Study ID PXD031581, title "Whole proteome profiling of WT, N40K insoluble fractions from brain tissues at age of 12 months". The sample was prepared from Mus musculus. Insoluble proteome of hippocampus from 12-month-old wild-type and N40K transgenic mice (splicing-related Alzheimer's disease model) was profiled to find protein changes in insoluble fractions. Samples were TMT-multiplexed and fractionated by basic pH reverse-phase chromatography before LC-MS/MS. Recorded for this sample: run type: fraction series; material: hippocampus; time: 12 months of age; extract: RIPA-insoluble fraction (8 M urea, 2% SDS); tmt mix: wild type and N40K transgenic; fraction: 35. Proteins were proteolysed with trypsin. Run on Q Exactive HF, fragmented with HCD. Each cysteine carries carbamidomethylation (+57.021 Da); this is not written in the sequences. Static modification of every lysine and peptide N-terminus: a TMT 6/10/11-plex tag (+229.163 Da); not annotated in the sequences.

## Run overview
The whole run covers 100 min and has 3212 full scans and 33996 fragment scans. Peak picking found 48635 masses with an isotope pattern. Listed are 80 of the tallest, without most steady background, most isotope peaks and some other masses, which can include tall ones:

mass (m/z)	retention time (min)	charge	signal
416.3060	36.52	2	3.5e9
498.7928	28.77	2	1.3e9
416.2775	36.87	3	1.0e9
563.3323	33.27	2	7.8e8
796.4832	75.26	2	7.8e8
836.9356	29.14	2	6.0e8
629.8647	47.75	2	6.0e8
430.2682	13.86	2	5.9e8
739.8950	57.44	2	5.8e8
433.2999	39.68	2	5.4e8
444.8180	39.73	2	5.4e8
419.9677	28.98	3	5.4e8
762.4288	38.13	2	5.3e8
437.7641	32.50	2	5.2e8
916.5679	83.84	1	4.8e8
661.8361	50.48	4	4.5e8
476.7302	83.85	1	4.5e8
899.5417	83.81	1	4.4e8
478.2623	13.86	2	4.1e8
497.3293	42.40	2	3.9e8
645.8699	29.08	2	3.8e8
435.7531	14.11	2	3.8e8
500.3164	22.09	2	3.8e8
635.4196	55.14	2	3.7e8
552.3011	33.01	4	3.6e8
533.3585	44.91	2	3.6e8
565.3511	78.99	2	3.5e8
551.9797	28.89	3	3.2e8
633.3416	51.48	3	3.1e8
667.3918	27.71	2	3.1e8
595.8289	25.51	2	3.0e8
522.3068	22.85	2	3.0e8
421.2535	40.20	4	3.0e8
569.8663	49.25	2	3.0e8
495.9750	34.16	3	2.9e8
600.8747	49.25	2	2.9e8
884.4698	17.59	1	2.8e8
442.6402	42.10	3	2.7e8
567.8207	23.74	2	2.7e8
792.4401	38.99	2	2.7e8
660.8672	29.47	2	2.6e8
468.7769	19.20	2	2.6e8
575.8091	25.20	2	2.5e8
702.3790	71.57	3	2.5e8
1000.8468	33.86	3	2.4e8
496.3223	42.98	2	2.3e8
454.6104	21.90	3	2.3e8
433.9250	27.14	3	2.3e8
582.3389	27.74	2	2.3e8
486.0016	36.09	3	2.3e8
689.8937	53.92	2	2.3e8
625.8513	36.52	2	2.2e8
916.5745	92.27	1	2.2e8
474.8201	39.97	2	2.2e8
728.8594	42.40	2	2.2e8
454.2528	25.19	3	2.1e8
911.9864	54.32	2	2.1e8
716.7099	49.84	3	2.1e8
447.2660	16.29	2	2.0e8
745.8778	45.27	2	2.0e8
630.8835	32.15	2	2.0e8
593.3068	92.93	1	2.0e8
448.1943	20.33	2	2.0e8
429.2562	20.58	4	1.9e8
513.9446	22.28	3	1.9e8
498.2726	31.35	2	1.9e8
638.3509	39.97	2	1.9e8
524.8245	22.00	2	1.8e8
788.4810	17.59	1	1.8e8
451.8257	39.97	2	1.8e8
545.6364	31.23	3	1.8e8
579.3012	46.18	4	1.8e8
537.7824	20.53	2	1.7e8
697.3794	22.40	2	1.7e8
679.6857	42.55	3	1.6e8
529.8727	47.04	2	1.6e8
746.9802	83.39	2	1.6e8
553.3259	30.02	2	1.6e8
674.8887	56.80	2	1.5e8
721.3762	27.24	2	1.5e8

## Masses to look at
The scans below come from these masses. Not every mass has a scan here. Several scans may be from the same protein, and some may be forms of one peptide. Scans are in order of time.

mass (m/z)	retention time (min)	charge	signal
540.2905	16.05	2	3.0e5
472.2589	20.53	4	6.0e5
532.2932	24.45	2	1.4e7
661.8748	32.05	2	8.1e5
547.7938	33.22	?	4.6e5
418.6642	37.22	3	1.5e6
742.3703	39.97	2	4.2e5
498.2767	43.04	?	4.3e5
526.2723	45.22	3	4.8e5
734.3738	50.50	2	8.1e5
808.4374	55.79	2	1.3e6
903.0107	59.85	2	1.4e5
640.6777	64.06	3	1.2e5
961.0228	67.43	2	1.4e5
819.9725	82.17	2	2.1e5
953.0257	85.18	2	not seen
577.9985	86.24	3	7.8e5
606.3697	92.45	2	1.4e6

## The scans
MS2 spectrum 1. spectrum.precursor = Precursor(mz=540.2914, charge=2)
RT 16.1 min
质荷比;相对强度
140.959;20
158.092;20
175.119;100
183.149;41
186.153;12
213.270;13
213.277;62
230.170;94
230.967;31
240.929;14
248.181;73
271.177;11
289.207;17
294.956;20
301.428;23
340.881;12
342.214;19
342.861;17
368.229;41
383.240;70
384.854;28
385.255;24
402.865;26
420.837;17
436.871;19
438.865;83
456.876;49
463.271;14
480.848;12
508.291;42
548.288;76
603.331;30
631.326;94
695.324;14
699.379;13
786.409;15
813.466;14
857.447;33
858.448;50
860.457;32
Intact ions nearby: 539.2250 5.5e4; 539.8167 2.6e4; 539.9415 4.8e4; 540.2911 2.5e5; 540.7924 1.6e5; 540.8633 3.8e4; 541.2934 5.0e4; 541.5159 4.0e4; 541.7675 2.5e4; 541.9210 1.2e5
Annotated peaks:
| m/z | ion |
|---|---|
| 158.092 | y1-NH3+ |
| 175.119 | y1+ |
| 230.170 | cleaved tag |
| 271.177 | y2-NH3+ |
| 289.207 | a1+ |
| 368.229 | y3-NH3+ |
| 385.255 | y3+ |
| 463.271 | a3+ |
| 508.291 | prec-CH4SO++ |
| 548.288 | b4+ |
| 631.326 | b5-CH4SO+ |
| 695.324 | b5+ |
| 699.379 | y7-CH4SO+ |
Shortlist:
#1 SSSGM(ox)PIR, probability 90%
Protein: Beta-adducin (Add2, Q9QYB8)

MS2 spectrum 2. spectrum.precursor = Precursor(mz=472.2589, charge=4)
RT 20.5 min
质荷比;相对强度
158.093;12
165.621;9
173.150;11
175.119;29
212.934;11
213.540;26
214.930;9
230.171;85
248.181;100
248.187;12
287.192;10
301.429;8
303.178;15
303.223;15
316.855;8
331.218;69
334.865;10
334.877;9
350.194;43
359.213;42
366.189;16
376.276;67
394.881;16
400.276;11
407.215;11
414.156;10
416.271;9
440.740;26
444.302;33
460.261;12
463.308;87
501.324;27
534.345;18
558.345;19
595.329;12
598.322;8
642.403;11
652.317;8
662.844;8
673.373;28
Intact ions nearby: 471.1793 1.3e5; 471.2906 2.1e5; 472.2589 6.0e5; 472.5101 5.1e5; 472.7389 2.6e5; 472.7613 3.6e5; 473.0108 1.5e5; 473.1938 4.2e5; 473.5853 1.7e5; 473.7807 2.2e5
Annotated peaks:
| m/z | ion |
|---|---|
| 230.171 | cleaved tag |
| 303.223 | a1+ |
| 331.218 | b1+ |
| 376.276 | y1+ |
| 444.302 | b2+ |
| 463.308 | y2+ |
| 501.324 | b3+ |
| 534.345 | y3+ |
| 558.345 | b4+ |
| 598.322 | y9-H2O++ |
| 673.373 | b5+ |
Shortlist:
#1 TLGGDGHRAEEASK, probability 99%
Protein: A-kinase anchor protein 12 (Akap12, Q9WTQ5)

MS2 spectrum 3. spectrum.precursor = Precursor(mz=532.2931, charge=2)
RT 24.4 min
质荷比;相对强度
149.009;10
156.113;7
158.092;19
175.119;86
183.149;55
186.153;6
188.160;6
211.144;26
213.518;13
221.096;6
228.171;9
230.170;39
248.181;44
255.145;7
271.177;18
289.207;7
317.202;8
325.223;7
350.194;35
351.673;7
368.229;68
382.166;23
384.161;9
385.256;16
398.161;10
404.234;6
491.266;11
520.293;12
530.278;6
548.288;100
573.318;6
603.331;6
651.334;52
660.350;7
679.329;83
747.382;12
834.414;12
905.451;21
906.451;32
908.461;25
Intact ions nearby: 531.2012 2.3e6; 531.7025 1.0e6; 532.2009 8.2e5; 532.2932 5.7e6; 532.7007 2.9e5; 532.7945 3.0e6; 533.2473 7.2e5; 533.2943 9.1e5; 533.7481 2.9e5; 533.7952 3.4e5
Compared with scan 1, the neutral mass is about 16.00 Da lighter. The peaks in common include scan 1's b4+, y1+ and y3+. Moved by the same mass: that scan's b5+ to 679.329.
Annotated peaks:
| m/z | ion |
|---|---|
| 158.092 | y1-NH3+ |
| 175.119 | y1+ |
| 183.149 | int. PI-CO |
| 211.144 | int. PI |
| 230.170 | cleaved tag |
| 271.177 | y2-NH3+ |
| 289.207 | a1+ |
| 317.202 | b1+ |
| 368.229 | y3-NH3+ |
| 385.256 | y3+ |
| 404.234 | b2+ |
| 491.266 | b3+ |
| 520.293 | a4+ |
| 530.278 | b4-H2O+ |
| 548.288 | b4+ |
| 573.318 | y5+ |
| 651.334 | a5+ |
| 660.350 | y6+ |
| 679.329 | b5+ |
| 747.382 | y7+ |
Shortlist:
#1 SSSGMPIR, probability 99%
Protein: Beta-adducin (Add2, Q9QYB8)

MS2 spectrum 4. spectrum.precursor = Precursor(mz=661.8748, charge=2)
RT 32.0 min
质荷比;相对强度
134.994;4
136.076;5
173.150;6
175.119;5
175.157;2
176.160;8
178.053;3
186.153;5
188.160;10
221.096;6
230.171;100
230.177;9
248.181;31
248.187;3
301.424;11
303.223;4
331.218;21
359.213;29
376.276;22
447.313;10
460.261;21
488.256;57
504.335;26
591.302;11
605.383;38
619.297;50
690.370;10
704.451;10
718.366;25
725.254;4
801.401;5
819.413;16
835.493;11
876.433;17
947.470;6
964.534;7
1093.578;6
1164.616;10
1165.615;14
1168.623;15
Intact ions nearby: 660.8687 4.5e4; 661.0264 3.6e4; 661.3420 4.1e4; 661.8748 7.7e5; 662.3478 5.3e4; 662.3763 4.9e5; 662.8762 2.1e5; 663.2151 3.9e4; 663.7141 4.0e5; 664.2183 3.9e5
Annotated peaks:
| m/z | ion |
|---|---|
| 230.171 | cleaved tag |
| 331.218 | a1+ |
| 359.213 | b1+ |
| 376.276 | y1+ |
| 447.313 | y2+ |
| 460.261 | a2+ |
| 488.256 | b2+ |
| 504.335 | y3+ |
| 591.302 | a3+ |
| 605.383 | y4+ |
| 619.297 | b3+ |
| 690.370 | a4+ |
| 704.451 | y5+ |
| 718.366 | b4+ |
| 801.401 | b5-H2O+ |
| 819.413 | b5+ |
| 835.493 | y6+ |
| 876.433 | b6+ |
| 947.470 | b7+ |
| 964.534 | y7+ |
Shortlist:
#1 EEMVTGAK, probability 99%
Protein: E3 ubiquitin-protein ligase synoviolin (Syvn1, Q9DBY1)

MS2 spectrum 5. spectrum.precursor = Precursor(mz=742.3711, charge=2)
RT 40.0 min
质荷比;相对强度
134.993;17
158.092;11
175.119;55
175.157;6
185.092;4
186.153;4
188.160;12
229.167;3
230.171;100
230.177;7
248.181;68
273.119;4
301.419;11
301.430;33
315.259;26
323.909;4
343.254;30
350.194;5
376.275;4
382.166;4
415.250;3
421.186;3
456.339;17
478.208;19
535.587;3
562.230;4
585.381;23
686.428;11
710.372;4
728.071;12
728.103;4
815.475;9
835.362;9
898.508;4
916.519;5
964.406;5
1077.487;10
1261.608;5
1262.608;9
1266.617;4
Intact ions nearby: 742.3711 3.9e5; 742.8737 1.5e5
Annotated peaks:
| m/z | ion |
|---|---|
| 158.092 | y1-NH3+ |
| 175.119 | y1+ |
| 230.171 | cleaved tag |
| 273.119 | y2-NH3+ |
| 315.259 | a1+ |
| 343.254 | b1+ |
| 421.186 | y3+ |
| 456.339 | b2+ |
| 585.381 | b3+ |
| 686.428 | b4+ |
| 710.372 | prec-CH4SO++ |
| 815.475 | b5+ |
| 835.362 | y7-CH4SO+ |
| 898.508 | b6-H2O+ |
| 916.519 | b6+ |
| 964.406 | y8-CH4SO+ |
| 1077.487 | y9-CH4SO+ |
Shortlist:
#1 IIETETM(ox)MDR, probability 95%
Protein: Armadillo repeat-containing protein 8 (Armc8, Q9DBR3)

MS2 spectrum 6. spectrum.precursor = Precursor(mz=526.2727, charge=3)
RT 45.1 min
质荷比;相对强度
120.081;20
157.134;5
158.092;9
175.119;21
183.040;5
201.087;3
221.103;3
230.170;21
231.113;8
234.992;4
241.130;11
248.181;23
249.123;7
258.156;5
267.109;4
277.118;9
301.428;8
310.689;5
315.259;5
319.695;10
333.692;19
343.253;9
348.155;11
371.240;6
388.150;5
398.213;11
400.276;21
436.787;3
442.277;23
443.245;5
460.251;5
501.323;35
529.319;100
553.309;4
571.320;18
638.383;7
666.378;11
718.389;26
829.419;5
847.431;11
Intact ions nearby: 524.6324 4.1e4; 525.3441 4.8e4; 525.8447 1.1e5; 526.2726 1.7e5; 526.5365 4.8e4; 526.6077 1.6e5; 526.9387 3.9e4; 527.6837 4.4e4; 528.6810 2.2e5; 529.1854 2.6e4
Annotated peaks:
| m/z | ion |
|---|---|
| 120.081 | imm F |
| 158.092 | y1-NH3+ |
| 175.119 | y1+ |
| 201.087 | int. EA |
| 230.170 | cleaved tag |
| 249.123 | int. EF-CO |
| 258.156 | y2-CH4SO+ |
| 267.109 | int. EH |
| 277.118 | int. EF |
| 315.259 | a1+ |
| 333.692 | b4++ |
| 343.253 | b1+ |
| 348.155 | int. FEA |
| 371.240 | y3-CH4SO+ |
| 398.213 | b5++ |
| 400.276 | b2+ |
| 442.277 | y4-CH4SO+ |
| 501.323 | a3+ |
| 529.319 | b3+ |
| 571.320 | y5-CH4SO+ |
| 638.383 | a4+ |
| 666.378 | b4+ |
| 718.389 | y6-CH4SO+ |
| 847.431 | y7-CH4SO+ |
Shortlist:
#1 LGEHEFEALM(ox)R, probability 99%
Protein: Beta-adducin (Add2, Q9QYB8)

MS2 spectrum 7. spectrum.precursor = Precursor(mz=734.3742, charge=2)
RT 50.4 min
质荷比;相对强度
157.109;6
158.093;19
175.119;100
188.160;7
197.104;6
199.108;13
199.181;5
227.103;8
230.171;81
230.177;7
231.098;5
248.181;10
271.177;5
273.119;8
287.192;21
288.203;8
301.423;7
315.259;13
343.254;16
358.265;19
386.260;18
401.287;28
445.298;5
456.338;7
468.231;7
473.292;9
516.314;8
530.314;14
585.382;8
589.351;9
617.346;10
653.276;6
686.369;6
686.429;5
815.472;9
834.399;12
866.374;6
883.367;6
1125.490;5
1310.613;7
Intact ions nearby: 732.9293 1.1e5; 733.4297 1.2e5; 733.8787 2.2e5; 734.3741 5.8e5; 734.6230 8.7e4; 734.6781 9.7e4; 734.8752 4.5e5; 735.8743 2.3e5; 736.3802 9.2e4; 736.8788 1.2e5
Relative to scan 5, the neutral mass is about 15.99 Da lighter. Recurring here: that scan's b1+, b2+, b3+, b4+, b5+ and y1+.
Annotated peaks:
| m/z | ion |
|---|---|
| 157.109 | y1-H2O+ |
| 158.093 | y1-NH3+ |
| 175.119 | y1+ |
| 230.171 | cleaved tag |
| 273.119 | y2-NH3+ |
| 315.259 | a1+ |
| 343.254 | b1+ |
| 456.338 | b2+ |
| 585.382 | b3+ |
| 653.276 | y5+ |
| 686.429 | b4+ |
| 815.472 | b5+ |
| 883.367 | y7+ |
| 1125.490 | y9+ |
Shortlist:
#1 IIETETMMDR, probability 99%
Protein: Armadillo repeat-containing protein 8 (Armc8, Q9DBR3)

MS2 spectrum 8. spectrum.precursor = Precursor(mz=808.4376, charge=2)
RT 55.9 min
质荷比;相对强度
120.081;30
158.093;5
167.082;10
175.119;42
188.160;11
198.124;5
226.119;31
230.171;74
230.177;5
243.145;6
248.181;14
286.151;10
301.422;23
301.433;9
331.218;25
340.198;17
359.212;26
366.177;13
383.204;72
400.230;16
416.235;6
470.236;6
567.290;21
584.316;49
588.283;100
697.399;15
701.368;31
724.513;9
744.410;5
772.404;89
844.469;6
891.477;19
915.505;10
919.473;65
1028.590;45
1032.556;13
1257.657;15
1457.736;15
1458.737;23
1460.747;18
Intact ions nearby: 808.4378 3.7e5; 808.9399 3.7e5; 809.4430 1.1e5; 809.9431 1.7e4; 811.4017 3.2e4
Annotated peaks:
| m/z | ion |
|---|---|
| 120.081 | imm F |
| 158.093 | y1-NH3+ |
| 175.119 | y1+ |
| 198.124 | int. PQ-CO |
| 226.119 | int. PQ |
| 230.171 | cleaved tag |
| 286.151 | y2-NH3+ |
| 331.218 | a1+ |
| 340.198 | y6-H2O++ |
| 359.212 | b1+ |
| 383.204 | y3-NH3+ |
| 400.230 | y3+ |
| 416.235 | b2+ |
| 470.236 | y4-NH3+ |
| 567.290 | y5-NH3+ |
| 584.316 | y5+ |
| 588.283 | b4+ |
| 697.399 | y6+ |
| 701.368 | b5+ |
| 744.410 | a6+ |
| 772.404 | b6+ |
| 844.469 | y7+ |
| 891.477 | a7+ |
| 915.505 | y8+ |
| 919.473 | b7+ |
| 1028.590 | y9+ |
| 1032.556 | b8+ |
| 1257.657 | y12+ |
Shortlist:
#1 EGGDIAFIPSPQR, probability 99%
Protein: Voltage-dependent L-type calcium channel subunit beta-3 (Cacnb3, P54285)

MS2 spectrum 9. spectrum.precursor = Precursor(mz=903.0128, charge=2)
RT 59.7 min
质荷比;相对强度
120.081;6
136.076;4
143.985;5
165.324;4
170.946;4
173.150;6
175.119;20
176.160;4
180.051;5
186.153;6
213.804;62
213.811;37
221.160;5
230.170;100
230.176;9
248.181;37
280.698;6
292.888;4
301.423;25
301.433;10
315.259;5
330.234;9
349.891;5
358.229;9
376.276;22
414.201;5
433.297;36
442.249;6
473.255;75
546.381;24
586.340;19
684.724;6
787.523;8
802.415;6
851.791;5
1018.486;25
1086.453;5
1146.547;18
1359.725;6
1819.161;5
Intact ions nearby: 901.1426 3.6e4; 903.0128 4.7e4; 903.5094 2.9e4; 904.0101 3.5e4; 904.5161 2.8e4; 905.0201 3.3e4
Annotated peaks:
| m/z | ion |
|---|---|
| 230.170 | cleaved tag |
| 330.234 | a1+ |
| 358.229 | b1+ |
| 376.276 | y1+ |
| 433.297 | y2+ |
| 473.255 | b2+ |
| 546.381 | y3+ |
| 586.340 | b3+ |
| 787.523 | y5+ |
| 802.415 | b5+ |
| 1018.486 | b7+ |
| 1146.547 | b8+ |
Shortlist:
#1 QDLSETDQLLGK, probability 99%
Protein: [F-actin]-monooxygenase MICAL1 (Mical1, Q8VDP3)

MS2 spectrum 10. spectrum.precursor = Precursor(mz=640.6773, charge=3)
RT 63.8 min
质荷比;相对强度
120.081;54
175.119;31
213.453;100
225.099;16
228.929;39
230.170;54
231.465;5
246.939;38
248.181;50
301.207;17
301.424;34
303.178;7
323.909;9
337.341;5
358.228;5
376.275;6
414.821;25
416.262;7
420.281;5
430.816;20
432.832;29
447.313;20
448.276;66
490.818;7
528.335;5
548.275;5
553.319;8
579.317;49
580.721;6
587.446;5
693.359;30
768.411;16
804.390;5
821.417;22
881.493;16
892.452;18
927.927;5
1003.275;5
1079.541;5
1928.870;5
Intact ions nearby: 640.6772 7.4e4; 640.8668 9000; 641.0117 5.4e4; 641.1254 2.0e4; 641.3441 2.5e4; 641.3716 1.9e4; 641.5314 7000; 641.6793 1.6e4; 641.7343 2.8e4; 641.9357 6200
Annotated peaks:
| m/z | ion |
|---|---|
| 120.081 | imm F |
| 175.119 | y1+ |
| 225.099 | int. SH |
| 230.170 | cleaved tag |
| 301.207 | b1+ |
| 303.178 | y2+ |
| 416.262 | y3+ |
| 420.281 | a2+ |
| 448.276 | b2+ |
| 553.319 | y4+ |
| 579.317 | b3+ |
| 693.359 | b4+ |
| 768.411 | y6+ |
| 804.390 | b5-NH3+ |
| 821.417 | b5+ |
| 881.493 | y7+ |
| 892.452 | b6+ |
Shortlist:
#1 AFMNQAFLQSHIQR, probability 99%
Protein: Cilium assembly protein DZIP1 (Dzip1, Q8BMD2)

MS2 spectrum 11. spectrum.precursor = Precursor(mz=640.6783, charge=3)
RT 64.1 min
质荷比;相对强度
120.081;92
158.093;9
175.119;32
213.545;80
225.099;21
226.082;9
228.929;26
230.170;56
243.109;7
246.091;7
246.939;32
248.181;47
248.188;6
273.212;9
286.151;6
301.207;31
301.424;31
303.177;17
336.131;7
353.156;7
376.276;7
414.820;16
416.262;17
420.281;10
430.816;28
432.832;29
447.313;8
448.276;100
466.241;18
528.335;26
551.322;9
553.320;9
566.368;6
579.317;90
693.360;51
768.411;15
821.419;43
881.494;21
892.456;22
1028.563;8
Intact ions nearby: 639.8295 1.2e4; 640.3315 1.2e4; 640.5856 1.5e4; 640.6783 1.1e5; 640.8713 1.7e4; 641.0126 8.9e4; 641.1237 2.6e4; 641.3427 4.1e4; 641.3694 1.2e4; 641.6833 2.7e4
Same precursor as scan 10 and at about the same time. The peaks in common include that scan's b5+, b6+, y1+, y2+, y3+, y4+, y6+ and y7+.
Annotated peaks:
| m/z | ion |
|---|---|
| 120.081 | imm F |
| 158.093 | y1-NH3+ |
| 175.119 | y1+ |
| 225.099 | int. SH |
| 230.170 | cleaved tag |
| 243.109 | int. NQ |
| 246.091 | int. MN |
| 273.212 | a1+ |
| 286.151 | y2-NH3+ |
| 301.207 | b1+ |
| 303.177 | y2+ |
| 353.156 | int. QSH |
| 416.262 | y3+ |
| 420.281 | a2+ |
| 448.276 | b2+ |
| 466.241 | int. LQSH |
| 551.322 | a3+ |
| 553.320 | y4+ |
| 579.317 | b3+ |
| 693.360 | b4+ |
| 768.411 | y6+ |
| 821.419 | b5+ |
| 881.494 | y7+ |
| 892.456 | b6+ |
| 1028.563 | y8+ |
Shortlist:
#1 AFMNQAFLQSHIQR, probability 99%
Protein: Cilium assembly protein DZIP1 (Dzip1, Q8BMD2)

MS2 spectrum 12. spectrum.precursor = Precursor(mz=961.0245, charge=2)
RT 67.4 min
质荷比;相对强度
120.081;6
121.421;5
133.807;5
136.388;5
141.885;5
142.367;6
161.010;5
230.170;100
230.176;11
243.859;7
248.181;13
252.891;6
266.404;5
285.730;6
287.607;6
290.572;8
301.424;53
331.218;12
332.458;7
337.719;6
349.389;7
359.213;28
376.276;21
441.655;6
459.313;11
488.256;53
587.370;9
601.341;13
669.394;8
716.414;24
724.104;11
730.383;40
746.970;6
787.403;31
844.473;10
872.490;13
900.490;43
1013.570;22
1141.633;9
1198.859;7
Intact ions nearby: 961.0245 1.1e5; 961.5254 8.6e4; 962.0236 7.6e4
Annotated peaks:
| m/z | ion |
|---|---|
| 230.170 | cleaved tag |
| 331.218 | a1+ |
| 359.213 | b1+ |
| 376.276 | y1+ |
| 459.313 | y2-CH4SO+ |
| 488.256 | b2+ |
| 587.370 | y3-CH4SO+ |
| 601.341 | b3+ |
| 716.414 | y4-CH4SO+ |
| 730.383 | b4+ |
| 787.403 | b5+ |
| 844.473 | y5-CH4SO+ |
| 872.490 | a6+ |
| 900.490 | b6+ |
| 1013.570 | b7+ |
| 1141.633 | b8+ |
Shortlist:
#1 EELEGLIQEQM(ox)K, probability 99%
Protein: Beta-adducin (Add2, Q9QYB8)

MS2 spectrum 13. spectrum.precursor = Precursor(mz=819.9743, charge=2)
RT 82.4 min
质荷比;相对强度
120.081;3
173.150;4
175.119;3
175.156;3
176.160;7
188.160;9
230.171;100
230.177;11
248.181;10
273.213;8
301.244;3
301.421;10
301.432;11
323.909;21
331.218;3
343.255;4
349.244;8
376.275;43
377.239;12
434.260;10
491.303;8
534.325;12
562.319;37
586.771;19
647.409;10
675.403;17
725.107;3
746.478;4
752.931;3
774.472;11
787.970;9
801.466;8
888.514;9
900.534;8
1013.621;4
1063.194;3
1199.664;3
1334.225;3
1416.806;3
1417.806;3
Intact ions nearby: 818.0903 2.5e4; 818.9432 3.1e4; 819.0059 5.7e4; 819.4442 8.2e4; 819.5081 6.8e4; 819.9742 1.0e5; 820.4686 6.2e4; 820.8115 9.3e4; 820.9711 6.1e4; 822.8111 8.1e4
Annotated peaks:
| m/z | ion |
|---|---|
| 120.081 | imm F |
| 230.171 | cleaved tag |
| 349.244 | a1+ |
| 376.275 | y1+ |
| 377.239 | b1+ |
| 434.260 | b2+ |
| 491.303 | y2+ |
| 534.325 | a3+ |
| 562.319 | b3+ |
| 647.409 | a4+ |
| 675.403 | b4+ |
| 746.478 | a5+ |
| 774.472 | b5+ |
| 787.970 | prec-CH4SO++ |
| 801.466 | y5-CH4SO+ |
| 888.514 | b6+ |
| 900.534 | y6-CH4SO+ |
| 1013.621 | y7-CH4SO+ |
| 1199.664 | b9-CH4SO+ |
Shortlist:
#1 FGQIVNM(ox)LDK, probability 90%
Protein: Ephrin type-A receptor 4 (Epha4, Q03137)

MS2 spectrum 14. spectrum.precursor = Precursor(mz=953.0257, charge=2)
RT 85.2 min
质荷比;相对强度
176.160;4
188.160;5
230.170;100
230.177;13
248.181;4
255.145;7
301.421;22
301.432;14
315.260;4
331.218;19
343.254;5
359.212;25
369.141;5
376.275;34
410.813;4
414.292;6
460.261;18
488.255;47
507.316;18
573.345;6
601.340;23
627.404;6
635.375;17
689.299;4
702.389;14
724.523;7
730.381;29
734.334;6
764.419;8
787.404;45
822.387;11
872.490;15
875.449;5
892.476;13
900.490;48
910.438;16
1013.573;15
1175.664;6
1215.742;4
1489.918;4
Relative to scan 12, this peptide measures about 16.00 Da lighter. Recurring here: scan 12's b1+, b2+, b3+, b4+, b5+, b6+, b7+ and y1+.
Annotated peaks:
| m/z | ion |
|---|---|
| 230.170 | cleaved tag |
| 331.218 | a1+ |
| 359.212 | b1+ |
| 376.275 | y1+ |
| 460.261 | a2+ |
| 488.255 | b2+ |
| 507.316 | y2+ |
| 573.345 | a3+ |
| 601.340 | b3+ |
| 635.375 | y3+ |
| 702.389 | a4+ |
| 730.381 | b4+ |
| 764.419 | y4+ |
| 787.404 | b5+ |
| 872.490 | a6+ |
| 875.449 | y5-NH3+ |
| 892.476 | y5+ |
| 900.490 | b6+ |
| 1013.573 | b7+ |
| 1175.664 | y8+ |
Shortlist:
#1 EELEGLIQEQMK, probability 99%
Protein: Beta-adducin (Add2, Q9QYB8)

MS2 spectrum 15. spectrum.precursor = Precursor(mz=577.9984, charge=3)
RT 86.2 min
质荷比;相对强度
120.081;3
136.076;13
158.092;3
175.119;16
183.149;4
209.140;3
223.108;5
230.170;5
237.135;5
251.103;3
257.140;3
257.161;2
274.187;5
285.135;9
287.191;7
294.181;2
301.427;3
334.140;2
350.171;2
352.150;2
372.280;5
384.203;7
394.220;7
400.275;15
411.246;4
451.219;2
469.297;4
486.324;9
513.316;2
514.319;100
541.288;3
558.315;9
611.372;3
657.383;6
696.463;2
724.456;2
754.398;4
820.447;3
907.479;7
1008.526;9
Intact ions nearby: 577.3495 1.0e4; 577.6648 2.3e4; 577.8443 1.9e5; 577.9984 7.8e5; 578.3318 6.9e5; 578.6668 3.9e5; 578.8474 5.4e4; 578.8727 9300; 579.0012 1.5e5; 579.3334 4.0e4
Annotated peaks:
| m/z | ion |
|---|---|
| 120.081 | imm F |
| 136.076 | imm Y |
| 158.092 | y1-NH3+ |
| 175.119 | y1+ |
| 209.140 | int. HV-CO |
| 223.108 | int. SY-CO |
| 230.170 | cleaved tag |
| 237.135 | int. HV |
| 251.103 | int. SY |
| 257.140 | int. FH-CO |
| 257.161 | y2-NH3+ |
| 274.187 | y2+ |
| 285.135 | int. FH |
| 287.191 | b1+ |
| 334.140 | int. TSY-H2O |
| 350.171 | int. SYV |
| 352.150 | int. TSY |
| 372.280 | a2+ |
| 384.203 | int. VFH |
| 394.220 | y3-NH3+ |
| 400.275 | b2+ |
| 411.246 | y3+ |
| 451.219 | int. TSYV |
| 486.324 | a3+ |
| 514.319 | b3+ |
| 541.288 | y4-NH3+ |
| 558.315 | y4+ |
| 611.372 | b4+ |
| 657.383 | y5+ |
| 696.463 | a5+ |
| 724.456 | b5+ |
| 820.447 | y6+ |
| 907.479 | y7+ |
| 1008.526 | y8+ |
Shortlist:
#1 GLNPLTSYVFHVR, probability 99%
Protein: Ephrin type-A receptor 4 (Epha4, Q03137)

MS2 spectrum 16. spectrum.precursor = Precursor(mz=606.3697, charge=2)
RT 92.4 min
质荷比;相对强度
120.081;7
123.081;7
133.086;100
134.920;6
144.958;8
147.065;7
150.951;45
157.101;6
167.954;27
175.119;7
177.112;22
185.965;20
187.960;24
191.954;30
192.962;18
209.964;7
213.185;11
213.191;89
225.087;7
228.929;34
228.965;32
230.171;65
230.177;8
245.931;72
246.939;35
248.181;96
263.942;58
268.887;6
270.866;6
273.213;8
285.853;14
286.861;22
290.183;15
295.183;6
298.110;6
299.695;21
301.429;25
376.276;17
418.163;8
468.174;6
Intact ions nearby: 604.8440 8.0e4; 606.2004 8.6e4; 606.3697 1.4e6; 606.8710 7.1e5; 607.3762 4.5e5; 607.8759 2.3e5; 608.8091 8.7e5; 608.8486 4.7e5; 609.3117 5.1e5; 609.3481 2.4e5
Annotated peaks: no assignments
Shortlist: unknown

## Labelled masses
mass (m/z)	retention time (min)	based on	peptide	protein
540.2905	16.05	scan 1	SSSGM(ox)PIR	Add2
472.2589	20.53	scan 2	TLGGDGHRAEEASK	Akap12
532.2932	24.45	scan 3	SSSGMPIR	Add2
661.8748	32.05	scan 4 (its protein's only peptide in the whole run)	EEMVTGAK	Syvn1 (rests on one peptide)
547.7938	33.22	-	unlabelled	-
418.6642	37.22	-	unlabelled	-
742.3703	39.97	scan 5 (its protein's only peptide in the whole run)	IIETETM(ox)MDR	Armc8 (rests on one peptide)
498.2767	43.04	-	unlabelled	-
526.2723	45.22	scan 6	LGEHEFEALM(ox)R	Add2
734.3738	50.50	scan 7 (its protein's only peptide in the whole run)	IIETETMMDR	Armc8 (rests on one peptide)
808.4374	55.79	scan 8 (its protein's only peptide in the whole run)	EGGDIAFIPSPQR	Cacnb3 (rests on one peptide)
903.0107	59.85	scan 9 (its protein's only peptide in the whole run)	QDLSETDQLLGK	Mical1 (rests on one peptide)
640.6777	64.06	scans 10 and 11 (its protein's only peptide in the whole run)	AFMNQAFLQSHIQR	Dzip1 (rests on one peptide)
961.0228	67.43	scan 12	EELEGLIQEQM(ox)K	Add2
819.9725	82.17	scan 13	FGQIVNM(ox)LDK	Epha4
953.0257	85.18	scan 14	EELEGLIQEQMK	Add2
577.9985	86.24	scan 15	GLNPLTSYVFHVR	Epha4
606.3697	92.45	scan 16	unlabelled	-

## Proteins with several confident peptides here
- Scans 1, 3, 6, 12 and 14: 3 peptides of Beta-adducin (Add2, Q9QYB8). These scans cover residues 65-76, 360-370 and 471-478 of its 725 residues.
- Scans 13 and 15: 2 peptides of Ephrin type-A receptor 4 (Epha4, Q03137). These scans cover residues 502-514 and 871-880 of its 986 residues.